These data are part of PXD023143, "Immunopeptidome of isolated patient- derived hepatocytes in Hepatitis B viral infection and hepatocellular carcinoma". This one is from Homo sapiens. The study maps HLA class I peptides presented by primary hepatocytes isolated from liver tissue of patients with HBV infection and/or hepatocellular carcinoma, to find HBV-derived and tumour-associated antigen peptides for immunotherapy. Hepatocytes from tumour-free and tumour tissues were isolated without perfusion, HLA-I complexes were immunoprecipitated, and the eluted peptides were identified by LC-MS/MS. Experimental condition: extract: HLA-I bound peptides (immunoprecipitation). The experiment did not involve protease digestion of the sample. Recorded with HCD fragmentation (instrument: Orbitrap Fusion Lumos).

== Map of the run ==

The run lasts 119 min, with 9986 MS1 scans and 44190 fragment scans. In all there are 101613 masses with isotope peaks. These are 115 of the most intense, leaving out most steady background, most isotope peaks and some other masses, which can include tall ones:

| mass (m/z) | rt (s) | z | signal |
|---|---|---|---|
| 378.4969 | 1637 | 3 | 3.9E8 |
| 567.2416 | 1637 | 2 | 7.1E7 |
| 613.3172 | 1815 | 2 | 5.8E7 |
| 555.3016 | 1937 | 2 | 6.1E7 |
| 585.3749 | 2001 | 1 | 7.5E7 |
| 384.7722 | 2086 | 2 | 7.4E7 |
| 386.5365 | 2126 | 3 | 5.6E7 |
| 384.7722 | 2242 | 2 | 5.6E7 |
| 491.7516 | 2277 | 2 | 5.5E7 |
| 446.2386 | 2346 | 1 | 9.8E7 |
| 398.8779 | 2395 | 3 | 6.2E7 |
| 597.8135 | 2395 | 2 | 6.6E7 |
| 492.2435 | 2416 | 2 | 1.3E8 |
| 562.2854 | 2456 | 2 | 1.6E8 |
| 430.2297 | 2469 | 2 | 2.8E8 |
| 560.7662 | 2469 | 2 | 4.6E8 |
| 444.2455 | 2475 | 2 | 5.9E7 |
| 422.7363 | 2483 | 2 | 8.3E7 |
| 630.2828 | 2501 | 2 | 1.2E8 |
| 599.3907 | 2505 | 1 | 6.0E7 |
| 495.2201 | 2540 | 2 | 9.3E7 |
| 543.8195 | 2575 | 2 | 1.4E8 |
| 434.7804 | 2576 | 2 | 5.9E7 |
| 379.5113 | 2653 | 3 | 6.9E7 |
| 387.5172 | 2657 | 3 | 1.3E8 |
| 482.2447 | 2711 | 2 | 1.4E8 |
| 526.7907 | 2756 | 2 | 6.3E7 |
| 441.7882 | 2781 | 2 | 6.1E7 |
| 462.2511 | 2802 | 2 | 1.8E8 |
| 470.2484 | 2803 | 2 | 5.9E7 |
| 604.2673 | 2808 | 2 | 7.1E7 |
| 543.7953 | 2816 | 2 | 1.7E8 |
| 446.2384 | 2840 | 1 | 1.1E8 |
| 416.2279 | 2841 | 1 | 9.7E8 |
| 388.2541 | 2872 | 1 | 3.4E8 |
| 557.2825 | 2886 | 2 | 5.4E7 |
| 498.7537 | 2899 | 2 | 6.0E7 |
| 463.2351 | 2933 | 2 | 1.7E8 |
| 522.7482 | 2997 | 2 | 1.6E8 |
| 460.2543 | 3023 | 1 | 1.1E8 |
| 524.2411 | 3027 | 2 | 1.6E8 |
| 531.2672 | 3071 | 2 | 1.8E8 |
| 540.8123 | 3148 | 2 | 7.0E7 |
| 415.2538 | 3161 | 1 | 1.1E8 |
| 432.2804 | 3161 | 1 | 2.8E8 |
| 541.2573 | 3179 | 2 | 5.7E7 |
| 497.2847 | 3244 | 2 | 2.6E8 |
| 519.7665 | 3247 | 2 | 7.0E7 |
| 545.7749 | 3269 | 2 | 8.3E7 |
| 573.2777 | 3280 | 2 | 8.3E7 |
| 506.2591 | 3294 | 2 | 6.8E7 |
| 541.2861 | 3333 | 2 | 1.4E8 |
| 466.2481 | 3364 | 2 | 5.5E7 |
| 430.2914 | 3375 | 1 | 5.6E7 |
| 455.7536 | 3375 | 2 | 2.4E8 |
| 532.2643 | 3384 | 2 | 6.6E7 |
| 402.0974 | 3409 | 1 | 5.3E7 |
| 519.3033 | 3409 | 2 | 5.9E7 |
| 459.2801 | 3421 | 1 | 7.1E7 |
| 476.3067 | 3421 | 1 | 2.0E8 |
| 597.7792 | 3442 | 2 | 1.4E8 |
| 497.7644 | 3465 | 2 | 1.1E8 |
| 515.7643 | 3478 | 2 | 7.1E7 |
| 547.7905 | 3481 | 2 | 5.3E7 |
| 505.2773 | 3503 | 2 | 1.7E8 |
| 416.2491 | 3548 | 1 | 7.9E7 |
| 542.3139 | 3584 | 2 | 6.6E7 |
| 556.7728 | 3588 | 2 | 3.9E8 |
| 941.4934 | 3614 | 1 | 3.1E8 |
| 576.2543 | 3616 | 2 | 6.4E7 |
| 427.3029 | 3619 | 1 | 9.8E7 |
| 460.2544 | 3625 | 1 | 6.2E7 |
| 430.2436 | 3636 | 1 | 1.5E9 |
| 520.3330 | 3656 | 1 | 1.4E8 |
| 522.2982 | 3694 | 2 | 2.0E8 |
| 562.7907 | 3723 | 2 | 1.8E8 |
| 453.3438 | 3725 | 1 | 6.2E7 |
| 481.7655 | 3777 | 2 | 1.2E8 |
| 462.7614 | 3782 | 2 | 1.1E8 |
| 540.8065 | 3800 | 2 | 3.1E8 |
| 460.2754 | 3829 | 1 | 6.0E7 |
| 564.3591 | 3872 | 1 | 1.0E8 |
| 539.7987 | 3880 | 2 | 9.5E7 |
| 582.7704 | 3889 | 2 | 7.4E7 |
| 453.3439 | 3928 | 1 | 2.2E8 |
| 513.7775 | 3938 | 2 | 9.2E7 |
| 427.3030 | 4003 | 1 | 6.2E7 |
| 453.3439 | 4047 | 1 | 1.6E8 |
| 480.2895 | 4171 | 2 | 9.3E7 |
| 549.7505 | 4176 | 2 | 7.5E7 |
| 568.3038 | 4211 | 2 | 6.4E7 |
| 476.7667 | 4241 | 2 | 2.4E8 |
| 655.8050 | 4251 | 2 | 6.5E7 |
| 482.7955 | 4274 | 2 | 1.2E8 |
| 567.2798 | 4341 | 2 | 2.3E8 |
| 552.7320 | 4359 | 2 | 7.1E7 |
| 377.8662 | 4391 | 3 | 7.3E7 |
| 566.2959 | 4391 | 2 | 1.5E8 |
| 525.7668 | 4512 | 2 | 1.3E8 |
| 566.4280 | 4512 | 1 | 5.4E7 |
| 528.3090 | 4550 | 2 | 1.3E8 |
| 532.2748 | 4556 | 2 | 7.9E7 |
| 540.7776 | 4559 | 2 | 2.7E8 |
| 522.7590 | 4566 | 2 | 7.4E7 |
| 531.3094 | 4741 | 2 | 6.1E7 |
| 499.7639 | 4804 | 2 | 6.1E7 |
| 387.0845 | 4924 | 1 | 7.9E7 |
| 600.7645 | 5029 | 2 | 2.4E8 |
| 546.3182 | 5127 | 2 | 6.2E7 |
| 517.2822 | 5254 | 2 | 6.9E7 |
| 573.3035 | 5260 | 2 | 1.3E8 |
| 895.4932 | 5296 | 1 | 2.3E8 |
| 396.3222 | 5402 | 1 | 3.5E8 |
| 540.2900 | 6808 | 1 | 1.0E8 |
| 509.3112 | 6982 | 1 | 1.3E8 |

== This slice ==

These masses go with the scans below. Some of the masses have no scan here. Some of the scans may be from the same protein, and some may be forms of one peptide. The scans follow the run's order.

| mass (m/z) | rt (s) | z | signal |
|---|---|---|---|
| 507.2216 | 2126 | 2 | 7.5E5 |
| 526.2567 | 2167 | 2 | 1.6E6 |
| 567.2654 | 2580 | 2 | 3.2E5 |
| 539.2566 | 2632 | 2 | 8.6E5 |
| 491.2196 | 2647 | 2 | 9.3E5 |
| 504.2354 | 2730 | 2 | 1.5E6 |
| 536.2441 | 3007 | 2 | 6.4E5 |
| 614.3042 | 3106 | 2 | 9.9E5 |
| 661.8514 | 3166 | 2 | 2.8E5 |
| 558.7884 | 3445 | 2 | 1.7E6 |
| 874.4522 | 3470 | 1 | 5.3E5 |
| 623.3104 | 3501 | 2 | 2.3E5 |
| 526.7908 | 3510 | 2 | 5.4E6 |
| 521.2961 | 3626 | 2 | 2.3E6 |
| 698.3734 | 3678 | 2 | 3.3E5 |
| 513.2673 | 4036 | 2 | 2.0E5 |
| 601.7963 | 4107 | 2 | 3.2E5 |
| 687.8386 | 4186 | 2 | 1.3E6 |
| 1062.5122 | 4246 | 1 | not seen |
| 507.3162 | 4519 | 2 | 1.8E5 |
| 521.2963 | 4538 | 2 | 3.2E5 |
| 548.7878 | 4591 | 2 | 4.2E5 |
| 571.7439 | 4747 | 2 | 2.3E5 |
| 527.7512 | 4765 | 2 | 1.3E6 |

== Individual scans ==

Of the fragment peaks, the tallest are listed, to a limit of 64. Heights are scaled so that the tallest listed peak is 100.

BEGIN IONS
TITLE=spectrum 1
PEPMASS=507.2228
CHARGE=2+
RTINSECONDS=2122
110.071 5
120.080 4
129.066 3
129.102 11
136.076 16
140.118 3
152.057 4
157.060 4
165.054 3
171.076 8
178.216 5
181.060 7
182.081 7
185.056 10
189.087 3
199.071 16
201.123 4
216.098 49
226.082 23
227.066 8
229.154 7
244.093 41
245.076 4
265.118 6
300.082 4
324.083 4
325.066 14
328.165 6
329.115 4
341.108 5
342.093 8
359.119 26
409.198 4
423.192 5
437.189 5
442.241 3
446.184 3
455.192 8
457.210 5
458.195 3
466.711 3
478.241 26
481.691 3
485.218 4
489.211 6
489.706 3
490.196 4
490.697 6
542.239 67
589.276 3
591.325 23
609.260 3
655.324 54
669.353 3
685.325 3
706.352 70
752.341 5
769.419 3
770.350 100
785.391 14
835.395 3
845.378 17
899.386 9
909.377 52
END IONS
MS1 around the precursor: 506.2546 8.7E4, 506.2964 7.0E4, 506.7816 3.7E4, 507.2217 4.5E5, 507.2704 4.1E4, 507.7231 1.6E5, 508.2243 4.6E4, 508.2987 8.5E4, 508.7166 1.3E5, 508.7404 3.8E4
Interpretation: NEDLGRM(+15.99)Y [very high, 99%]
From: Cullin-1 (CUL1, Q13616)
Labelled peaks: y6 (770.350) | y6-CH4SO (706.352) | y4 (542.239) | y5 (655.324) | a2 (216.098) | b2 (244.093) | b3 (359.119) | y4-CH4SO (478.241) | y5-CH4SO (591.325) | b2-H2O (226.082) | imm Y (136.076) | y7 (899.386) | b2-NH3 (227.066) | b3-NH3 (342.093) | y1 (182.081) | y2-CH4SO (265.118) | y5^2 (328.165) | y6-H2O (752.341) | b3-H2O (341.108) | ED internal (245.076) | y3 (485.218) | y2 (329.115) | y7-CH4SO (835.395) | b6 (685.325) | DLGR internal (442.241)

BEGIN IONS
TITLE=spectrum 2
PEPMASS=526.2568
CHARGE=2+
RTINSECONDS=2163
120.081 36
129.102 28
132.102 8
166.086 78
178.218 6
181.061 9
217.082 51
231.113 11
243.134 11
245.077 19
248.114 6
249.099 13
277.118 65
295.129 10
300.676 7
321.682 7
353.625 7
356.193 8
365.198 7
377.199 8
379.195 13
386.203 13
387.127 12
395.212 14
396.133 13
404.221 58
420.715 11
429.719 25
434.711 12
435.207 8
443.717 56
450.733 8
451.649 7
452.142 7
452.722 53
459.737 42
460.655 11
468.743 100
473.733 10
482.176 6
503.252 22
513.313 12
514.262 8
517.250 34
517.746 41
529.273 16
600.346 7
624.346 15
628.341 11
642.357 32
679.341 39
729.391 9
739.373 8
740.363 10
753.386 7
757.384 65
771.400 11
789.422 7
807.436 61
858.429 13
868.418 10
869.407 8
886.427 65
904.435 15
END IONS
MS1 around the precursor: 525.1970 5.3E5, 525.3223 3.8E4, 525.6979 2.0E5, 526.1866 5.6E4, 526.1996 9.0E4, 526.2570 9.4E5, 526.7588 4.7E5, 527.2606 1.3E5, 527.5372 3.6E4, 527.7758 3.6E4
Interpretation: DEKRVEEF [very high, 99%]
From: Isocitrate dehydrogenase [NADP] cytoplasmic (IDH1, O75874)
Labelled peaks: y7^2 (468.743) | y1 (166.086) | y2-H2O (277.118) | b7 (886.427) | b6 (757.384) | y6 (807.436) | y6^2 (404.221) | b7^2 (443.717) | a2 (217.082) | y7-H2O^2 (459.737) | precursor-NH3^2 (517.746) | y5 (679.341) | imm F (120.081) | precursor-H2O^2 (517.250) | b2 (245.077) | b4 (529.273) | y6-H2O^2 (395.212) | b6^2 (379.195) | a7 (858.429) | EKRV internal (513.313) | b7-H2O^2 (434.711) | b5 (628.341) | b7-H2O (868.418) | y2 (295.129) | b6-NH3 (740.363) | a6 (729.391) | b6-H2O (739.373) | b7-NH3^2 (435.207) | RVEE internal (514.262) | b7-NH3 (869.407) | a5 (600.346) | y6-H2O (789.422)

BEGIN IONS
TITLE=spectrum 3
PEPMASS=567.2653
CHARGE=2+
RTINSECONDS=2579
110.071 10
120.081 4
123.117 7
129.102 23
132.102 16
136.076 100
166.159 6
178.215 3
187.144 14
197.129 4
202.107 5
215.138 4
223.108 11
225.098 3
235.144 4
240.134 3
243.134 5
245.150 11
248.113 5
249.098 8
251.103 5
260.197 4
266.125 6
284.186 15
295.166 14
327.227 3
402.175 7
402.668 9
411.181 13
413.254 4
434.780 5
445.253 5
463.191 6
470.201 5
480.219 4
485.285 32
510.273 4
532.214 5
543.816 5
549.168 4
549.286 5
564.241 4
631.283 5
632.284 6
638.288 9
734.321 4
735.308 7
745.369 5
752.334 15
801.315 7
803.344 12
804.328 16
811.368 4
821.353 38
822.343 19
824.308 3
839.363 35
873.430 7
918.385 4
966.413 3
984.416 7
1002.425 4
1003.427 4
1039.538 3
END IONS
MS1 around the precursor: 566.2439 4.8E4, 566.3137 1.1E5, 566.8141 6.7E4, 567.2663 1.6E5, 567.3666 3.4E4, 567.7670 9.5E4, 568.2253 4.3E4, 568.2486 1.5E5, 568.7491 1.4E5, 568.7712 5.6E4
Interpretation: QHVDTGNSYL [very high, 99%]
From: Glucose-induced degradation protein 4 homolog (GID4, Q8IVV7)
Labelled peaks: imm Y (136.076) | b8-H2O (821.353) | b8 (839.363) | b8-NH3 (822.343) | y1 (132.102) | b7 (752.334) | y2 (295.166) | b8-H2O^2 (411.181) | SY-CO internal (223.108) | imm H (110.071) | b6 (638.288) | b2-NH3 (249.098) | b9-H2O (984.416) | b7-NH3 (735.308) | b2 (266.125) | b4-NH3 (463.191) | b2-H2O (248.113) | SY internal (251.103) | b5-NH3 (564.241) | b7-H2O (734.321) | a8 (811.368) | b9 M+1 (1003.427) | b4 (480.219) | b9 (1002.425)

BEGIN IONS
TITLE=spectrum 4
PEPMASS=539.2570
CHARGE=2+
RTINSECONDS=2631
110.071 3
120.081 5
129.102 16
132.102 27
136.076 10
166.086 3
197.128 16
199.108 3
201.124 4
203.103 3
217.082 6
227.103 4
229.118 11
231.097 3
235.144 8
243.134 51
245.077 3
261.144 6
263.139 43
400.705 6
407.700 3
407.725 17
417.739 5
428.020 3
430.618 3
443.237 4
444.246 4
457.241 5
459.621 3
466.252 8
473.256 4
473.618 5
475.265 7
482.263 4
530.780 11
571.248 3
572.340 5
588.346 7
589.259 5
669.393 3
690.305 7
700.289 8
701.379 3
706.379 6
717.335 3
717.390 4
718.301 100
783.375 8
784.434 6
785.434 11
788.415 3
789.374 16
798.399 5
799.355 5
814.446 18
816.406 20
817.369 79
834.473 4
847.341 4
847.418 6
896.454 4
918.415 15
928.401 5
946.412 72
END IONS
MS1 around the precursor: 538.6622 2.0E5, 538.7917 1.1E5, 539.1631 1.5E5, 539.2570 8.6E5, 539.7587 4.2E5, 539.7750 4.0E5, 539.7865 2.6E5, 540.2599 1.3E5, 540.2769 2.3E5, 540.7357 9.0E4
Interpretation: ERDSTEVEI [very high, 98%]
From: Dedicator of cytokinesis protein 7 (DOCK7, Q96N67)
Labelled peaks: b6 (718.301) | b7 (817.369) | b8 (946.412) | y2-H2O (243.134) | y1 (132.102) | a7 (789.374) | a8 (918.415) | EV internal (229.118) | b6-H2O (700.289) | a6 (690.305) | y2 (261.144) | b8-H2O (928.401) | b7-H2O (799.355) | b5 (589.259) | EV-CO internal (201.124) | b5-H2O (571.248) | TE-CO internal (203.103) | TE internal (231.097)

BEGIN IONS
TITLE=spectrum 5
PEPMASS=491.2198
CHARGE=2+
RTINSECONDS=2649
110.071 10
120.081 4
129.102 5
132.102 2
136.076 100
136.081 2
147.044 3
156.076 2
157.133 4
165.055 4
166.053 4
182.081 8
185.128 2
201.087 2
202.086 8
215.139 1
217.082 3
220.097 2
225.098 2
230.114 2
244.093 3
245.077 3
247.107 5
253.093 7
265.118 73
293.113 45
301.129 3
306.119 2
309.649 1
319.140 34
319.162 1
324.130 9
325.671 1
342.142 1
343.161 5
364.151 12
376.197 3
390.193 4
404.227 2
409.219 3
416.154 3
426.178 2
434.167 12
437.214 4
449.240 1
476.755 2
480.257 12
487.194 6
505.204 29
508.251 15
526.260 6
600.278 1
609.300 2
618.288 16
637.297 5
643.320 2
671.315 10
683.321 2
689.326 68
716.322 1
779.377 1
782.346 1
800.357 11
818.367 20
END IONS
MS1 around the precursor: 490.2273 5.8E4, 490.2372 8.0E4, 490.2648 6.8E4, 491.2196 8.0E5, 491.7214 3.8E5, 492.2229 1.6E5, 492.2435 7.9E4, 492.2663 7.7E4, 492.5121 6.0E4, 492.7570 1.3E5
Interpretation: YEAIADHY [very high, 99%]
From: Prolyl 3-hydroxylase 2 (P3H2, Q8IVL5)
Labelled peaks: imm Y (136.076) | a2 (265.118) | y6 (689.326) | b2 (293.113) | y2 (319.140) | y4 (505.204) | y7 (818.367) | y5 (618.288) | y3 (434.167) | b3 (364.151) | b7 (800.357) | imm H (110.071) | y6-H2O (671.315) | ADH internal (324.130) | y1 (182.081) | DH internal (253.093) | y4-H2O (487.194) | IADH internal (437.214) | AI-CO internal (157.133) | y2-H2O (301.129) | y3-H2O (416.154) | DH-CO internal (225.098) | AI internal (185.128) | EA internal (201.087) | y5^2 (309.649) | b7-H2O (782.346) | y5-H2O (600.278)

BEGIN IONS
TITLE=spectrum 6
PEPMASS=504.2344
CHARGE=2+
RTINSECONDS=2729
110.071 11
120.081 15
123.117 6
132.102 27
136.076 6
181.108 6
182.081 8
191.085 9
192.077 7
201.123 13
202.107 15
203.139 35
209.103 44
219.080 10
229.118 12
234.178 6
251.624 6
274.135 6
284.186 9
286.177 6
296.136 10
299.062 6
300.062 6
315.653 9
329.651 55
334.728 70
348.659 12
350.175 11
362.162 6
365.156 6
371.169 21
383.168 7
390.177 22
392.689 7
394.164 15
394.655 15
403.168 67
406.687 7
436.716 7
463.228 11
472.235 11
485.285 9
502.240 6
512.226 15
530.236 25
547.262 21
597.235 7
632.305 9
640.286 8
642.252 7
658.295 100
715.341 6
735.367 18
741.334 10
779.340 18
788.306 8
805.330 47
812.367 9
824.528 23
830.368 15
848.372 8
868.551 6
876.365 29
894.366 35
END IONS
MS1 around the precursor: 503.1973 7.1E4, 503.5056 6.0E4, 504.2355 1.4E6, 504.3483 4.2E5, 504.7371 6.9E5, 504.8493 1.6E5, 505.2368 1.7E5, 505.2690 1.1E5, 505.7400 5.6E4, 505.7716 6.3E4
Interpretation: AHSSFQM(+15.99)AL [very high, 99%]
From: Isocitrate dehydrogenase [NADP] cytoplasmic (IDH1, O75874)
Labelled peaks: b6 (658.295) | b7^2 (403.168) | b6^2 (329.651) | b7 (805.330) | b2 (209.103) | y2 (203.139) | b8 (876.365) | y1 (132.102) | b5 (530.236) | y7-CH4SO (735.367) | imm F (120.081) | b5-H2O (512.226) | b7-H2O^2 (394.164) | b7-NH3^2 (394.655) | precursor-CH4SO^2 (472.235) | y3 (350.175) | imm H (110.071) | M(+15.99)A internal (219.080) | b3 (296.136) | b7-CH4SO (741.334) | M(+15.99)A-CO internal (191.085) | b8-CH4SO (812.367) | a8 (848.372) | b6-H2O (640.286) | b7-NH3 (788.306) | b4 (383.168) | a5 (502.240) | a2 (181.108) | b4-H2O (365.156) | y3-CH4SO (286.177)
Probably mixed in: LDM(+15.99)EIHAY (2+, m/z 504.23): y1 (182.081) | b2 (229.118) | y3 (390.177) | y5 (632.305) | y6 (779.340) | y7 (894.366)

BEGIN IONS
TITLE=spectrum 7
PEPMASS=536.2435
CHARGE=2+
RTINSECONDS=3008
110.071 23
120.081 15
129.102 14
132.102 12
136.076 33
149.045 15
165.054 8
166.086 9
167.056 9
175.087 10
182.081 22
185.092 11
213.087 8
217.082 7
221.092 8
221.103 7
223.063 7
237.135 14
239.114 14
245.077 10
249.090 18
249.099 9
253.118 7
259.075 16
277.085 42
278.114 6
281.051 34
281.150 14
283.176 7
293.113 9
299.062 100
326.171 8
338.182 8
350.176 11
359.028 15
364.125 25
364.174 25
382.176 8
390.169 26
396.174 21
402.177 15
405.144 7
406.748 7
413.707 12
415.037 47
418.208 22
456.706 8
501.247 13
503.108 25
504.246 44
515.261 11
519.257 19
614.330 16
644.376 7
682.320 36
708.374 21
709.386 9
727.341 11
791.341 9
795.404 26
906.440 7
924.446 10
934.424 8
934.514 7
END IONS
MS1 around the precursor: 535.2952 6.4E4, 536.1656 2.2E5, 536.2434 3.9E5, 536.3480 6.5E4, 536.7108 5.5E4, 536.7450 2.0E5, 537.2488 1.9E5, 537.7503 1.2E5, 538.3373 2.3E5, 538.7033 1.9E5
Interpretation: M(+15.99)ELYTHVY [very high, 99%]
From: Cullin-1 (CUL1, Q13616)
Labelled peaks: precursor-CH4SO^2 (504.246) | b2 (277.085) | y5 (682.320) | imm Y (136.076) | y6 (795.404) | b3 (390.169) | imm H (110.071) | y1 (182.081) | y3 (418.208) | b6^2 (396.174) | y4 (519.257) | a2 (249.090) | b2-H2O (259.075) | YTH internal (402.177) | y2 (281.150) | y4-H2O (501.247) | b6-CH4SO (727.341) | LYTH internal (515.261) | y7 (924.446) | b6 (791.341) | b3-CH4SO (326.171) | THV internal (338.182) | b2-CH4SO (213.087) | y7-H2O (906.440)

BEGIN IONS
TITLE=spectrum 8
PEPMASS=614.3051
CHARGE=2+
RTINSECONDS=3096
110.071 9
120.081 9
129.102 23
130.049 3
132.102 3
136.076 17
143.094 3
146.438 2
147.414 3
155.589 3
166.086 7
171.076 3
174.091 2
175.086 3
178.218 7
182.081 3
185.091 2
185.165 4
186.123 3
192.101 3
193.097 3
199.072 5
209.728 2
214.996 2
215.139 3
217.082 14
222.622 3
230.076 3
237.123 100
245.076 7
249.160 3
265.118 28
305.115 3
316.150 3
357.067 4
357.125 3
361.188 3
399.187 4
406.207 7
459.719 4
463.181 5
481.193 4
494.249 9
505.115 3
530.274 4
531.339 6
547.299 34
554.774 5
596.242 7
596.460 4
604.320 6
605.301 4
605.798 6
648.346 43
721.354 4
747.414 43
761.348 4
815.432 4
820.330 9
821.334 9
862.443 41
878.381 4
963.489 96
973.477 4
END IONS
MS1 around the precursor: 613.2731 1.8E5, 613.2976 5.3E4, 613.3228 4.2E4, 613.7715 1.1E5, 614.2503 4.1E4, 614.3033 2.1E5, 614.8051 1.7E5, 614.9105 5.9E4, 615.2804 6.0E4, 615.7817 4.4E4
Interpretation: TYTDVTPRQF [very high, 99%]
From: StAR-related lipid transfer protein 7, mitochondrial (STARD7, Q9NQZ5)
Labelled peaks: a2 (237.123) | y8 (963.489) | y6 (747.414) | y5 (648.346) | y7 (862.443) | y4 (547.299) | b2 (265.118) | imm Y (136.076) | TD internal (217.082) | imm F (120.081) | y1 (166.086) | precursor-H2O^2 M+1 (605.798) | TD-H2O internal (199.072) | y9-H2O^2 (554.774) | b4-H2O (463.181) | y4-NH3 (530.274) | precursor-H2O^2 (605.301) | b4 (481.193) | TDV internal (316.150)

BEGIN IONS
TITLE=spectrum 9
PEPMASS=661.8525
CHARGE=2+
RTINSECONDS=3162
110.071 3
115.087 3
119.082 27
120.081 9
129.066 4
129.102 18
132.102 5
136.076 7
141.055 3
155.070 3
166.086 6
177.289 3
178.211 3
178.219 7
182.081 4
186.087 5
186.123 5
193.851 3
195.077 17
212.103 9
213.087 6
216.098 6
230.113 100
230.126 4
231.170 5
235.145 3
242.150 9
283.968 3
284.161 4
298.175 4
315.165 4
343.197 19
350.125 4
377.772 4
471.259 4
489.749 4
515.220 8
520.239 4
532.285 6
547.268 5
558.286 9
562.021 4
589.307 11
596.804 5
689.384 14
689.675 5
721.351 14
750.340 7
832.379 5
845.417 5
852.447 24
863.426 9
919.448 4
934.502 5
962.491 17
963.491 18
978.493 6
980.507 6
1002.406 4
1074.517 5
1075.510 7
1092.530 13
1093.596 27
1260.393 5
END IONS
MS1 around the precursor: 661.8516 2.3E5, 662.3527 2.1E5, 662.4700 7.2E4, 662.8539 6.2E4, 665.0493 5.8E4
Interpretation: TQIQYDKTNVL [very high, 99%]
From: Tripartite motif-containing protein 5 (TRIM5, Q9C035)
Labelled peaks: b2 (230.113) | y9 (1093.596) | y7 (852.447) | b3 (343.197) | y8-NH3 (963.491) | y8-H2O (962.491) | y6 (689.384) | b9 (1092.530) | b2-H2O (212.103) | QI internal (242.150) | b9-NH3 (1075.510) | imm Y (136.076) | b2-NH3 (213.087) | y8 (980.507) | TN internal (216.098) | b8 (978.493) | y1 (132.102) | y2 (231.170) | b9-H2O (1074.517) | TNV internal (315.165) | b4 (471.259) | IQYD internal (520.239) | b8^2 (489.749)

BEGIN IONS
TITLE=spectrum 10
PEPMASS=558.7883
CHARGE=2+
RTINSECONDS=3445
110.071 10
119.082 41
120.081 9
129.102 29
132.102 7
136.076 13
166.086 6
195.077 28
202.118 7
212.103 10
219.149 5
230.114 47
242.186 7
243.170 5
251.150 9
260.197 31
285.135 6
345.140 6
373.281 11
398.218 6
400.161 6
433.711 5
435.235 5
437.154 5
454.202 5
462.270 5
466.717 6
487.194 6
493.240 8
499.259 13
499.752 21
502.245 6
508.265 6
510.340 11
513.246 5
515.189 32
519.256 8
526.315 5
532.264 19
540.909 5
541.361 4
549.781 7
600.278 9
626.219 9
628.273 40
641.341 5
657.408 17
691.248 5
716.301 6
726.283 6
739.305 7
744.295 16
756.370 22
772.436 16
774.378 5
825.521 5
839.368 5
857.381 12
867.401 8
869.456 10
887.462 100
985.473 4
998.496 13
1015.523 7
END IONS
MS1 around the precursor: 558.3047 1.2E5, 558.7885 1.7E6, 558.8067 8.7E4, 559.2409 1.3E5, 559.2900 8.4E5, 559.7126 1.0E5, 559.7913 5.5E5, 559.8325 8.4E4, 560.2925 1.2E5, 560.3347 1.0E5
Interpretation: TQDDFHLKI [very high, 99%]
From: Protein SAAL1 (SAAL1, Q96ER3)
Labelled peaks: y7 (887.462) | b2 (230.114) | DDFH internal (515.189) | y2 (260.197) | y8-NH3^2 (499.752) | y5 (657.408) | y6 (772.436) | b6 (744.295) | y8-NH3 (998.496) | y8-H2O^2 (499.259) | b7 (857.381) | y3 (373.281) | y4 (510.340) | y7-H2O (869.456) | b2-H2O (212.103) | imm H (110.071) | imm F (120.081) | HL internal (251.150) | b8^2 (493.240) | y8 (1015.523) | y2-H2O (242.186) | precursor-H2O^2 (549.781) | y1 (132.102) | a2 (202.118) | FHL internal (398.218) | y8^2 (508.265) | b6-H2O (726.283) | a6 (716.301) | FH internal (285.135) | DFH internal (400.161) | b3 (345.140) | y2-NH3 (243.170) | FHLK internal (526.315) | DFHL internal (513.246) | b7-H2O (839.368) | b8 (985.473)

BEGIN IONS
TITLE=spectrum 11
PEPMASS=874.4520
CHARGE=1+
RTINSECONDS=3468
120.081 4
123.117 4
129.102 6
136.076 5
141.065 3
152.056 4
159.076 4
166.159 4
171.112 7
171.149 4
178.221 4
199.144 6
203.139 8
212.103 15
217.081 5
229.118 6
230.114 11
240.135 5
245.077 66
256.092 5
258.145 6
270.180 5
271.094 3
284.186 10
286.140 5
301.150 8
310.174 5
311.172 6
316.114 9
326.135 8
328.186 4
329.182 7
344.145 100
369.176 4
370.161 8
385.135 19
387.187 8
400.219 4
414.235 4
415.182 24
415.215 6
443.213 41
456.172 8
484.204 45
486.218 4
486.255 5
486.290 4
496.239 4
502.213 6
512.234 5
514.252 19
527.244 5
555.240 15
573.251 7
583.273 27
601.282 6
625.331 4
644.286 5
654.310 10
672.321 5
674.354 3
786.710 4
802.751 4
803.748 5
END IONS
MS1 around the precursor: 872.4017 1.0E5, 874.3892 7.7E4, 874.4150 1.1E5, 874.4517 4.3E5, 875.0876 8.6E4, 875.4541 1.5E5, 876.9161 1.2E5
Interpretation: DEVVASAAL [very high, 99%]
From: Vacuolar protein sorting-associated protein 51 homolog (VPS51, Q9UID3)
Labelled peaks: b3 (344.145) | b2 (245.077) | b4 (443.213) | b6-H2O (583.273) | b5 (514.252) | ASA-H2O internal (212.103) | ASA internal (230.114) | b7-H2O (654.310) | ASAA internal (301.150) | y2 (203.139) | VA internal (171.112) | VASA internal (329.182) | EV internal (229.118) | b6 (601.282) | VV internal (199.144) | VAS internal (258.145) | b7 (672.321) | VVA internal (270.180) | VAS-H2O internal (240.135) | a5 (486.255) | a2 (217.081) | EVV-H2O internal (310.174) | y5-H2O (414.235) | b5-H2O (496.239) | VV-CO internal (171.149) | AS internal (159.076) | EVV internal (328.186) | AS-H2O internal (141.065)

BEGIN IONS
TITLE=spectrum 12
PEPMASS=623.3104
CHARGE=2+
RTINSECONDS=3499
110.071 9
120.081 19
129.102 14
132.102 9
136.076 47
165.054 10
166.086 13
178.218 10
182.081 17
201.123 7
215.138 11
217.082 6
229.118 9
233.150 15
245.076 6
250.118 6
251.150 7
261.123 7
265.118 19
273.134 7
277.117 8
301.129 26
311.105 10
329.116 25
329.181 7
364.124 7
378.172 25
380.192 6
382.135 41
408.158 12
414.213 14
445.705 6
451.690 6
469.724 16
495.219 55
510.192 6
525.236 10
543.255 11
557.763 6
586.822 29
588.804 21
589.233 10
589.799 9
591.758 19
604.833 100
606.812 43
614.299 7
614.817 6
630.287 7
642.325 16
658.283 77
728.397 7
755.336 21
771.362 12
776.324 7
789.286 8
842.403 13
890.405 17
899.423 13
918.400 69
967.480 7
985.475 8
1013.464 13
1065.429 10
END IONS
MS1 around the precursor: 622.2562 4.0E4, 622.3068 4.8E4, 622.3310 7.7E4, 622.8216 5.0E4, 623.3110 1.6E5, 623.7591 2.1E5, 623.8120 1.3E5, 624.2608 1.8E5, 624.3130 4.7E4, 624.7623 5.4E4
Interpretation: YHLEVEAGNTL [very high, 99%]
From: Receptor-type tyrosine-protein phosphatase C (PTPRC, P08575)
Labelled peaks: imm Y (136.076) | b2 (301.129) | b5 (642.325) | y2 (233.150) | b3 (414.213) | b7 (842.403) | b9 (1013.464) | b8 (899.423) | b6 (771.362) | y2-H2O (215.138) | b4 (543.255) | imm H (110.071) | y1 (132.102) | a9 (985.475) | y3-H2O (329.181) | precursor-H2O^2 (614.299) | a2 (273.134) | b10^2 (557.763) | HLE internal (380.192)
Probably mixed in: DEHIYPYM(+15.99)Y (2+, m/z 623.76): y1 (182.081) | b2 (245.076) | y2 (329.116) | b3 (382.135) | b4 (495.219) | y4 (589.233) | b5 (658.283) | b6 (755.336) | b7 (918.400) | b8 (1065.429)

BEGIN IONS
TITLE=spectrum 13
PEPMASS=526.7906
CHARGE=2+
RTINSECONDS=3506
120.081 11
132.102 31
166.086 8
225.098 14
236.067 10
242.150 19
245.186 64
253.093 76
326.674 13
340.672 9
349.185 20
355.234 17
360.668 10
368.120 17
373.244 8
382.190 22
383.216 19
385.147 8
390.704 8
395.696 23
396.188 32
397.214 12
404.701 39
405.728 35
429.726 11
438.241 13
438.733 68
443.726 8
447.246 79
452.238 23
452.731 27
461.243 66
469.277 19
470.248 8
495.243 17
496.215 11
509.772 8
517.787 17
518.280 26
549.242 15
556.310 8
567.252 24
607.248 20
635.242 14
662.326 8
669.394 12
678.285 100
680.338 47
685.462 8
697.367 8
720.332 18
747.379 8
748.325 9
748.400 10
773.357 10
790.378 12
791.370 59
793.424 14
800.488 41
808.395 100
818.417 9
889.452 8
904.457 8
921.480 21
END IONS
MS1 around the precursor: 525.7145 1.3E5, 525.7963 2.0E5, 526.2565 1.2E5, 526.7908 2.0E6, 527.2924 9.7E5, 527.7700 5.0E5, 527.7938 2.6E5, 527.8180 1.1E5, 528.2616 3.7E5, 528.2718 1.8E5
Interpretation: DHDKALQLL [very high, 99%]
From: Zinc finger FYVE domain-containing protein 26 (ZFYVE26, Q68DK2)
Labelled peaks: b7 (808.395) | b2 (253.093) | b8^2 (461.243) | y2 (245.186) | b7-NH3 (791.370) | b6 (680.338) | y7 (800.488) | b7^2 (404.701) | b7-NH3^2 (396.188) | y1 (132.102) | b8-NH3^2 (452.731) | precursor-NH3^2 (518.280) | b5 (567.252) | b7-H2O^2 (395.696) | b8-H2O^2 (452.238) | b8 (921.480) | LQ internal (242.150) | y8^2 (469.277) | precursor-H2O^2 (517.787) | y3-H2O (355.234) | b3 (368.120) | b5-H2O (549.242) | a2 (225.098) | b7-H2O (790.378) | b4 (496.215) | b6^2 (340.672) | b6-H2O (662.326) | y3 (373.244) | b8-NH3 (904.457) | y6 (685.462)

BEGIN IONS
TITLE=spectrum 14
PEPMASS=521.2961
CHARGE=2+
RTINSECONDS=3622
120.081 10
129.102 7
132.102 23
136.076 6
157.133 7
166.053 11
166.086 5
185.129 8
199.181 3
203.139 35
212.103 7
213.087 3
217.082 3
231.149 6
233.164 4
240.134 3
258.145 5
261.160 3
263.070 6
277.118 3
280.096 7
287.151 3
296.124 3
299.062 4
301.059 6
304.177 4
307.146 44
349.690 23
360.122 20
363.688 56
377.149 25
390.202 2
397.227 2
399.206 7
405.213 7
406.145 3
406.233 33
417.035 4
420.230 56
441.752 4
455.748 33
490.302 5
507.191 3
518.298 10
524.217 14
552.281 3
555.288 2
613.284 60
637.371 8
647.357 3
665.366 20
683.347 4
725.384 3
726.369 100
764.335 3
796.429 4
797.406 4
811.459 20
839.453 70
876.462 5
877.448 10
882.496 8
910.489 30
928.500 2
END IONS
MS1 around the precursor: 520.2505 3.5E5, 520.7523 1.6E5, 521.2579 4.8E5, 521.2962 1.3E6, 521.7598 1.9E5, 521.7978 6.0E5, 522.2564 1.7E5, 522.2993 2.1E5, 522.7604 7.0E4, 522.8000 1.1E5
Interpretation: FRHGDILAL [very high, 99%]
From: 7-alpha-hydroxycholest-4-en-3-one 12-alpha-hydroxylase (CYP8B1, Q9UNU6)
Labelled peaks: b6 (726.369) | b7 (839.453) | b5 (613.284) | b7^2 (420.230) | b6^2 (363.688) | b5^2 (307.146) | y2 (203.139) | b8^2 (455.748) | b8 (910.489) | y1 (132.102) | a7 (811.459) | imm F (120.081) | y2-H2O (185.129) | a8 (882.496) | b2 (304.177) | b2-NH3 (287.151)
Probably mixed in: KEFIFPNM(+15.99) (2+, m/z 521.26): y1 (166.053) | b2 (258.145) | y2 (280.096) | y3 (377.149) | b3 (405.213) | b4 (518.298) | y4 (524.217) | b5 (665.366) | b7 (876.462)

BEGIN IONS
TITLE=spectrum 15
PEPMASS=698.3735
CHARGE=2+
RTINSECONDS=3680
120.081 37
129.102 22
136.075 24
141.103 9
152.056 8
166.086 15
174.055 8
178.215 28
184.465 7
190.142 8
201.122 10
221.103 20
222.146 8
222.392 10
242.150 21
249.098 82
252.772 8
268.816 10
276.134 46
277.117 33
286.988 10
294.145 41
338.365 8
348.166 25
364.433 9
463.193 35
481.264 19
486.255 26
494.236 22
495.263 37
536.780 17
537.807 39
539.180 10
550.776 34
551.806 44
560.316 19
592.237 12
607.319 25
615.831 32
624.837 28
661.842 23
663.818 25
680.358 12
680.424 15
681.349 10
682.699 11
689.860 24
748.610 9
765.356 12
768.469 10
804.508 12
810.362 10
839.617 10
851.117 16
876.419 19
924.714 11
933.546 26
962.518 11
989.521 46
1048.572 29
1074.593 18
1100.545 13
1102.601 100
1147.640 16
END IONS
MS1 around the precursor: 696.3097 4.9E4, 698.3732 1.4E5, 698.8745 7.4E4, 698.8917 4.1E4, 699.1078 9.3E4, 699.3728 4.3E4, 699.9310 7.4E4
Interpretation: (-17.03)-QHVDERKLIQF [very high, 99%]
From: GATOR1 complex protein NPRL2 (NPRL2, Q8WTW4)
Labelled peaks: b9 (1102.601) | b2 (249.098) | b8 (989.521) | y2-H2O (276.134) | b9^2 (551.806) | y2 (294.145) | imm F (120.081) | b8^2 (495.263) | b4 (463.193) | y2-NH3 (277.117) | b10^2 (615.831) | y8 (1048.572) | y7 (933.546) | b8-H2O^2 (486.255) | b3 (348.166) | b10-NH3^2 (607.319) | precursor-NH3^2 (689.860) | IQ internal (242.150) | a2 (221.103) | b7 (876.419) | y9 (1147.640) | y1 (166.086) | y6 (804.508) | b5 (592.237)

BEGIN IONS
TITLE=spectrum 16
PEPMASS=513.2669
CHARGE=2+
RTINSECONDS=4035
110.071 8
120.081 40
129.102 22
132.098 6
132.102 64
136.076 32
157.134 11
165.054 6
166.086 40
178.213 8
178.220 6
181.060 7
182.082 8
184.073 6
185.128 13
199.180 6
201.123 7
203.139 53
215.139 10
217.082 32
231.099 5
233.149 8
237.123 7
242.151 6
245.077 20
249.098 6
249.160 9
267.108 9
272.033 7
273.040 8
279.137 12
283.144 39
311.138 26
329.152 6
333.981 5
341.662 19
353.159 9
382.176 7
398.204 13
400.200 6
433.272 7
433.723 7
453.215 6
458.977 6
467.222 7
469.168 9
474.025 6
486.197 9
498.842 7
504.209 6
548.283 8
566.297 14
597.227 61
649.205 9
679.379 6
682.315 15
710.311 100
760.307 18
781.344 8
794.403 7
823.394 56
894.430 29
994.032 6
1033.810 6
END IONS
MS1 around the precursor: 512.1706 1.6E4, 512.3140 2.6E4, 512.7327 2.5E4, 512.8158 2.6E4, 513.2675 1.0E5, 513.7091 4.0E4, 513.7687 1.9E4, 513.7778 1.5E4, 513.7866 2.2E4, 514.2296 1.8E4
Interpretation: DESHQILAL [very high, 99%]
From: Pericentrin (PCNT, O95613)
Labelled peaks: b6 (710.311) | y1 (132.102) | b5 (597.227) | b7 (823.394) | y2 (203.139) | a2 (217.082) | b8 (894.430) | b2 (245.077) | a6 (682.315) | y2-H2O (185.128) | b4 (469.168) | SHQ internal (353.159) | imm H (110.071) | QI internal (242.151)

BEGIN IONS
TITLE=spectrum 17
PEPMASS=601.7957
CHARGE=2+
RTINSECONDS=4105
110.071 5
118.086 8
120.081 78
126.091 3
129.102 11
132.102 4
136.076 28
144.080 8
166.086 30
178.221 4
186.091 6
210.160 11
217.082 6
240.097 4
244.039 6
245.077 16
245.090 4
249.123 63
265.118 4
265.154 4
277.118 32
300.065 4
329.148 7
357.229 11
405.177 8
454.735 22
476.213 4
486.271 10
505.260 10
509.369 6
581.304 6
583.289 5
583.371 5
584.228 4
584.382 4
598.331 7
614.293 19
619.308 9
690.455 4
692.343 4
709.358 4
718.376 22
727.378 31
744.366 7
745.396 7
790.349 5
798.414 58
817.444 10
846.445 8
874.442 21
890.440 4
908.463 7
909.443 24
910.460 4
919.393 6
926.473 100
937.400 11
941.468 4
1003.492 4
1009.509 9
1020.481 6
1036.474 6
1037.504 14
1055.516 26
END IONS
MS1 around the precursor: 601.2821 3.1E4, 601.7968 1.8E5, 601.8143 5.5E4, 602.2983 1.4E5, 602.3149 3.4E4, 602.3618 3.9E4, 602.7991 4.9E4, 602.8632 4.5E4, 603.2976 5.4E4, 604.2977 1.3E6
Interpretation: FEQALREYF [very high, 99%]
From: Prolyl 3-hydroxylase 2 (P3H2, Q8IVL5)
Labelled peaks: y7 (926.473) | imm F (120.081) | a2 (249.123) | y6 (798.414) | b2 (277.118) | y5 (727.378) | y1 (166.086) | imm Y (136.076) | y8 (1055.516) | y7-NH3 (909.443) | y7-H2O^2 (454.735) | b7 (874.442) | y4 (614.293) | b8 (1037.504) | a8 (1009.509) | b3 (405.177) | a7 (846.445) | b6 (745.396) | y7-H2O (908.463) | y2 (329.148) | b8-NH3 (1020.481) | b4 (476.213)

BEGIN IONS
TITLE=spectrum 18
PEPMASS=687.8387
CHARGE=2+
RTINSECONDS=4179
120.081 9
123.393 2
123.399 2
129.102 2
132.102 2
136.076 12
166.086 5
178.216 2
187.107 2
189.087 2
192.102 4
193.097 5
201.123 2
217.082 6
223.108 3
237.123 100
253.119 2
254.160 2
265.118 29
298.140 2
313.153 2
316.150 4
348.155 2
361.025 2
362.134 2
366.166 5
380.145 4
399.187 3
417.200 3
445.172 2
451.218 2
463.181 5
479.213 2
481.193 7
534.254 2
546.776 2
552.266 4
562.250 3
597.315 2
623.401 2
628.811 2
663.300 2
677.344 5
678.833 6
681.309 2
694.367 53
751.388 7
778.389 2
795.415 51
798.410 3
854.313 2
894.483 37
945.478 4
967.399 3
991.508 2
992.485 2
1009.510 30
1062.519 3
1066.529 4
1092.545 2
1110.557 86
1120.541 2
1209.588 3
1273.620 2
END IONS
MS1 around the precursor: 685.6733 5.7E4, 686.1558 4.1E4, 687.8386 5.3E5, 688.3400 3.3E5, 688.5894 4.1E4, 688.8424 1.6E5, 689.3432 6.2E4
Relative to scan 8, the neutral mass is about 147.07 Da heavier. Shared peaks include scan 8's b2, b4 and y1. Moved by the same mass: that scan's y4 to 694.367 (y5 here), y5 to 795.415 (y6 here), y6 to 894.483 (y7 here), y7 to 1009.510 (y8 here), y8 to 1110.557 (y9 here).
Interpretation: TYTDVTPRQFF [very high, 99%]
From: StAR-related lipid transfer protein 7, mitochondrial (STARD7, Q9NQZ5)
Labelled peaks: a2 (237.123) | y9 (1110.557) | y5 (694.367) | y6 (795.415) | y7 (894.483) | y8 (1009.510) | b2 (265.118) | imm Y (136.076) | imm F (120.081) | b4 (481.193) | TD internal (217.082) | precursor-H2O^2 (678.833) | b4-H2O (463.181) | y5-NH3 (677.344) | y1 (166.086) | b3 (366.166) | TDV internal (316.150) | YTD internal (380.145) | b5-H2O (562.250) | b9 (1062.519) | TDVT internal (417.200) | b10 (1209.588) | y9-H2O (1092.545) | y4 (597.315) | TD-CO internal (189.087) | TDV-H2O internal (298.140) | b3-H2O (348.155) | YTD-H2O internal (362.134) | y6-NH3 (778.389) | b6-H2O (663.300) | y10 (1273.620) | y9-H2O^2 (546.776) | PR internal (254.160) | y8-NH3 (992.485) | VT internal (201.123) | y2 (313.153) | y8-H2O (991.508) | b6 (681.309) | YTDV internal (479.213)

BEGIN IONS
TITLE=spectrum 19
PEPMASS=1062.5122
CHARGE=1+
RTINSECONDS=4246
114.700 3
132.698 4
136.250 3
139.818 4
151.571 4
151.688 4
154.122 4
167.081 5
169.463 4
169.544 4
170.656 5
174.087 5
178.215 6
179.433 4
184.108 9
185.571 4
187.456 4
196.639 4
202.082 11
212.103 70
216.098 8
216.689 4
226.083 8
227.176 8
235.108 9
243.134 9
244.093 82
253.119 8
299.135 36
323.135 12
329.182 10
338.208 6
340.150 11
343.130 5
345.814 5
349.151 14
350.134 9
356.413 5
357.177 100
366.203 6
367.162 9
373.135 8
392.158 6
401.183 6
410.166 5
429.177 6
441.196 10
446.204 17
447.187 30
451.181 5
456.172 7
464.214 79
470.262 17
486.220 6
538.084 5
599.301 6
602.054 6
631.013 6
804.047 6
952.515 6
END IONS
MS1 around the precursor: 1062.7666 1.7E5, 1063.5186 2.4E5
Interpretation: NELLEPNSF [very high, 98%]
From: ETS-related transcription factor Elf-1 (ELF1, P32519)
Labelled peaks: b3 (357.177) | b2 (244.093) | y4 (464.214) | PN internal (212.103) | PNS internal (299.135) | y4-NH3 (447.187) | y4-H2O (446.204) | b4 (470.262) | y3-H2O (349.151) | NS internal (202.082) | a3 (329.182) | y3 (367.162) | PN-CO internal (184.108) | EL internal (243.134) | y2-H2O (235.108) | a2 (216.098) | LL internal (227.176) | y2 (253.119) | b5 (599.301) | NS-CO internal (174.087)

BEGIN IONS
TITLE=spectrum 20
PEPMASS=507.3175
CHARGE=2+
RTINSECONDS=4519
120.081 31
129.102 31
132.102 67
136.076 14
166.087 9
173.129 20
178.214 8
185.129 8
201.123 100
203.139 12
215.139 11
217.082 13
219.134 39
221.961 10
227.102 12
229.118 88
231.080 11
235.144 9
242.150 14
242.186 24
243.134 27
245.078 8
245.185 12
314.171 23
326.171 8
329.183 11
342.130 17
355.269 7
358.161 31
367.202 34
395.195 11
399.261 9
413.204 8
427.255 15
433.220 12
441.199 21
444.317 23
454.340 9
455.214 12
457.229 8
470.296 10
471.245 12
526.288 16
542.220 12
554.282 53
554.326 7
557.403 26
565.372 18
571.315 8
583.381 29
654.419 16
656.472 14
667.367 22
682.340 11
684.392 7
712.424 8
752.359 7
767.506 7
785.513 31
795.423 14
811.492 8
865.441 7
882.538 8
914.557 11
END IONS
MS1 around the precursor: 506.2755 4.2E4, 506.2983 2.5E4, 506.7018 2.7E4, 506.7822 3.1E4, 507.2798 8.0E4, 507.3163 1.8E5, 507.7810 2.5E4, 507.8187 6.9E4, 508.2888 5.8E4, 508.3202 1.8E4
Interpretation: VEEVLKIAL [very high, 99%]
From: BTB/POZ domain-containing protein KCTD21 (KCTD21, Q4G0X4)
Labelled peaks: a2 (201.123) | b2 (229.118) | y1 (132.102) | b3 (358.161) | y7 (785.513) | y5 (557.403) | y4 (444.317) | y6 (656.472) | y2 (203.139) | EEVL internal (471.245) | y8 (914.557) | EVLK internal (470.296) | VLKI internal (454.340) | b4 (457.229) | b7 (811.492) | y2-H2O (185.129) | b8 (882.538) | y7-H2O (767.506) | LKI internal (355.269)

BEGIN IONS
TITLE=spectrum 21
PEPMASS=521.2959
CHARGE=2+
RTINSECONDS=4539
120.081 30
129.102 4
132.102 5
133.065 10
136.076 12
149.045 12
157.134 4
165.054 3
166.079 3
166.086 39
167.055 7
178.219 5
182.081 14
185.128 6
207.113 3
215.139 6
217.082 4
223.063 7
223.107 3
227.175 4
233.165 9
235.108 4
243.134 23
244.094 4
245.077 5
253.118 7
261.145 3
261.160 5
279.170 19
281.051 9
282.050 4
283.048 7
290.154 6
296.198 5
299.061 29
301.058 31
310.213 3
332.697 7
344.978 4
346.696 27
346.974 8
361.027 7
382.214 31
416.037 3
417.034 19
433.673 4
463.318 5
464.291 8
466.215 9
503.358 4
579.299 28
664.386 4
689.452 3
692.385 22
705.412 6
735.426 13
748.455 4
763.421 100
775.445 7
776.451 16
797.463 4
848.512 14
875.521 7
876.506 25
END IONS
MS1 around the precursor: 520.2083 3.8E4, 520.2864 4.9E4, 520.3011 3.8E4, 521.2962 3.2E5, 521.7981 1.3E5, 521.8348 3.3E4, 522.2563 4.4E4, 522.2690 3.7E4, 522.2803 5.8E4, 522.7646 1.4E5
Interpretation: RHGDILALF [high, 95%]
From: 7-alpha-hydroxycholest-4-en-3-one 12-alpha-hydroxylase (CYP8B1, Q9UNU6)
Labelled peaks: b7 (763.421) | y1 (166.086) | b7^2 (382.214) | imm F (120.081) | b5 (579.299) | b6^2 (346.696) | b8 (876.506) | b6 (692.385) | y2 (279.170) | a8 (848.512) | a7 (735.426) | b4 (466.215) | LA internal (185.128) | b5^2 (290.154) | y2-H2O (261.160) | LA-CO internal (157.134) | a6 (664.386) | IL internal (227.175)

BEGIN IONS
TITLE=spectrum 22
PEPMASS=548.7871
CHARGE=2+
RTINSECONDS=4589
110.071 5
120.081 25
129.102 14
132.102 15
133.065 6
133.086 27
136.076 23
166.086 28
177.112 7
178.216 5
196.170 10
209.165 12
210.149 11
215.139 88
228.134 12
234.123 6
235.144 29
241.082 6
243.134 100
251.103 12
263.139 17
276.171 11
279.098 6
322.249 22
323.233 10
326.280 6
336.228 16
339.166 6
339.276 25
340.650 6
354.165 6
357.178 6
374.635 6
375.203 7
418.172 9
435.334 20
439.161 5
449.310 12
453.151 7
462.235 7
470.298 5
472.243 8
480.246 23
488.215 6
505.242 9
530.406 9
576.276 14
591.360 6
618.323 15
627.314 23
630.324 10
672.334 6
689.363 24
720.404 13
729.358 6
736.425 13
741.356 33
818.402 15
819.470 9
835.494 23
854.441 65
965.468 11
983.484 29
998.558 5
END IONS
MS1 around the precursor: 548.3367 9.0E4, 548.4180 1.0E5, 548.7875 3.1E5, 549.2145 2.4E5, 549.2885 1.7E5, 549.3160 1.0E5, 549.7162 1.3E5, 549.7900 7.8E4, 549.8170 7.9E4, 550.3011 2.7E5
Interpretation: IELNFKDAF [very high, 99%]
From: Tetratricopeptide repeat protein 39C (TTC39C, Q8N584)
Labelled peaks: b2 (243.134) | a2 (215.139) | y7 (854.441) | y6 (741.356) | y8 (983.484) | y1 (166.086) | imm F (120.081) | y5 (627.314) | y4 (480.246) | LN internal (228.134) | y8-H2O (965.468) | FK internal (276.171) | NFKD internal (505.242) | LNF internal (375.203) | y4-H2O (462.235) | ELN-H2O internal (339.166) | ELN internal (357.178)

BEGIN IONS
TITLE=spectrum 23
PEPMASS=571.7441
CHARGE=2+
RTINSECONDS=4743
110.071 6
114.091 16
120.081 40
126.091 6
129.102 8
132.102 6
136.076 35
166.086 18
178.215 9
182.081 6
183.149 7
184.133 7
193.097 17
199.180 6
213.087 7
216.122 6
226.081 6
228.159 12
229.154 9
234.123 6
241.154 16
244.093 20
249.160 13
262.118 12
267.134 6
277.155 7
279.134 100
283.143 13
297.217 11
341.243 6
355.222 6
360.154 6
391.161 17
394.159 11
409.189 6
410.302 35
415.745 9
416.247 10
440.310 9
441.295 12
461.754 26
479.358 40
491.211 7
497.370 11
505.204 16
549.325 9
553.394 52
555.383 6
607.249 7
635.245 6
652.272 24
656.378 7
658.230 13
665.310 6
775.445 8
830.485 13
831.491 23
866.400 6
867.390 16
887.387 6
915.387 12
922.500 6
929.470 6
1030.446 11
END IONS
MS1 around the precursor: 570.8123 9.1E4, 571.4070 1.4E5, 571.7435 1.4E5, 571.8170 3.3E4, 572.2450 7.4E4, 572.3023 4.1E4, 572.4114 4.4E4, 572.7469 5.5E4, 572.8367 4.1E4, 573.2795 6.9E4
Interpretation: NEFNFPDPY [very high, 99%]
From: 4'-phosphopantetheine phosphatase (PANK4, Q9NVE7)
Labelled peaks: y2 (279.134) | imm F (120.081) | imm Y (136.076) | b5 (652.272) | b2 (244.093) | b3 (391.161) | b4 (505.204) | y3 (394.159) | y4 (491.211) | FPD internal (360.154) | y1 (182.081) | b2-H2O (226.081) | FNF internal (409.189) | b5-NH3 (635.245)

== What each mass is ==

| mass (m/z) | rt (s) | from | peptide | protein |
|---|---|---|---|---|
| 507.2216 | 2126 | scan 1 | NEDLGRM(+15.99)Y | CUL1 |
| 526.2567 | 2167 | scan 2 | DEKRVEEF | IDH1 |
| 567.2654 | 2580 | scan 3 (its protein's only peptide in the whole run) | QHVDTGNSYL | GID4 (rests on one peptide) |
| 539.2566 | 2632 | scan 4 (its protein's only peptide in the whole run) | ERDSTEVEI | DOCK7 (rests on one peptide) |
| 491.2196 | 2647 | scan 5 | YEAIADHY | P3H2 |
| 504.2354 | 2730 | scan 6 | AHSSFQM(+15.99)AL | IDH1 |
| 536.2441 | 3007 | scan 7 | M(+15.99)ELYTHVY | CUL1 |
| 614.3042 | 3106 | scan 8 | TYTDVTPRQF | STARD7 |
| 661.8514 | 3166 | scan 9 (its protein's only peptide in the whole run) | TQIQYDKTNVL | TRIM5 (rests on one peptide) |
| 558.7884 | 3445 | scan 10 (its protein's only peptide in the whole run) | TQDDFHLKI | SAAL1 (rests on one peptide) |
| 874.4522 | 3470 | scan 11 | DEVVASAAL | VPS51 |
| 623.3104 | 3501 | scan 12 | YHLEVEAGNTL | PTPRC |
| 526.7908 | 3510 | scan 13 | DHDKALQLL | ZFYVE26 |
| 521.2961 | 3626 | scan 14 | FRHGDILAL | CYP8B1 |
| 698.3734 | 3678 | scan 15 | (-17.03)-QHVDERKLIQF | NPRL2 |
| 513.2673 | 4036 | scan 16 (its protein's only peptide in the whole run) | DESHQILAL | PCNT (rests on one peptide) |
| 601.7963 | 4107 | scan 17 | FEQALREYF | P3H2 |
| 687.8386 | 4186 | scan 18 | TYTDVTPRQFF | STARD7 |
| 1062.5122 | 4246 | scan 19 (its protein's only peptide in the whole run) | NELLEPNSF | ELF1 (rests on one peptide) |
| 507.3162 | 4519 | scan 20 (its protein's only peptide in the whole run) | VEEVLKIAL | KCTD21 (rests on one peptide) |
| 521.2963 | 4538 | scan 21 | RHGDILALF | CYP8B1 |
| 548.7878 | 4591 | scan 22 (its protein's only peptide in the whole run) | IELNFKDAF | TTC39C (rests on one peptide) |
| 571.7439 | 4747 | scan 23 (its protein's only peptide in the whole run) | NEFNFPDPY | PANK4 (rests on one peptide) |
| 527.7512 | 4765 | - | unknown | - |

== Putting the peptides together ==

- Scans 1 and 7: 2 peptides of Cullin-1 (CUL1, Q13616). These scans cover residues 43-50 and 316-323 of its 776 residues.
- Scans 2 and 6: 2 peptides of Isocitrate dehydrogenase [NADP] cytoplasmic (IDH1, O75874). These scans cover residues 79-86 and 193-201 of its 414 residues.
- Scans 5 and 17: 2 peptides of Prolyl 3-hydroxylase 2 (P3H2, Q8IVL5). These scans cover residues 233-241 and 270-277 of its 708 residues.
- Scans 8 and 18: 2 peptides of StAR-related lipid transfer protein 7, mitochondrial (STARD7, Q9NQZ5). These scans cover residues 170-180 of its 370 residues.
- Scans 14 and 21: 2 peptides of 7-alpha-hydroxycholest-4-en-3-one 12-alpha-hydroxylase (CYP8B1, Q9UNU6). These scans cover residues 376-385 of its 501 residues.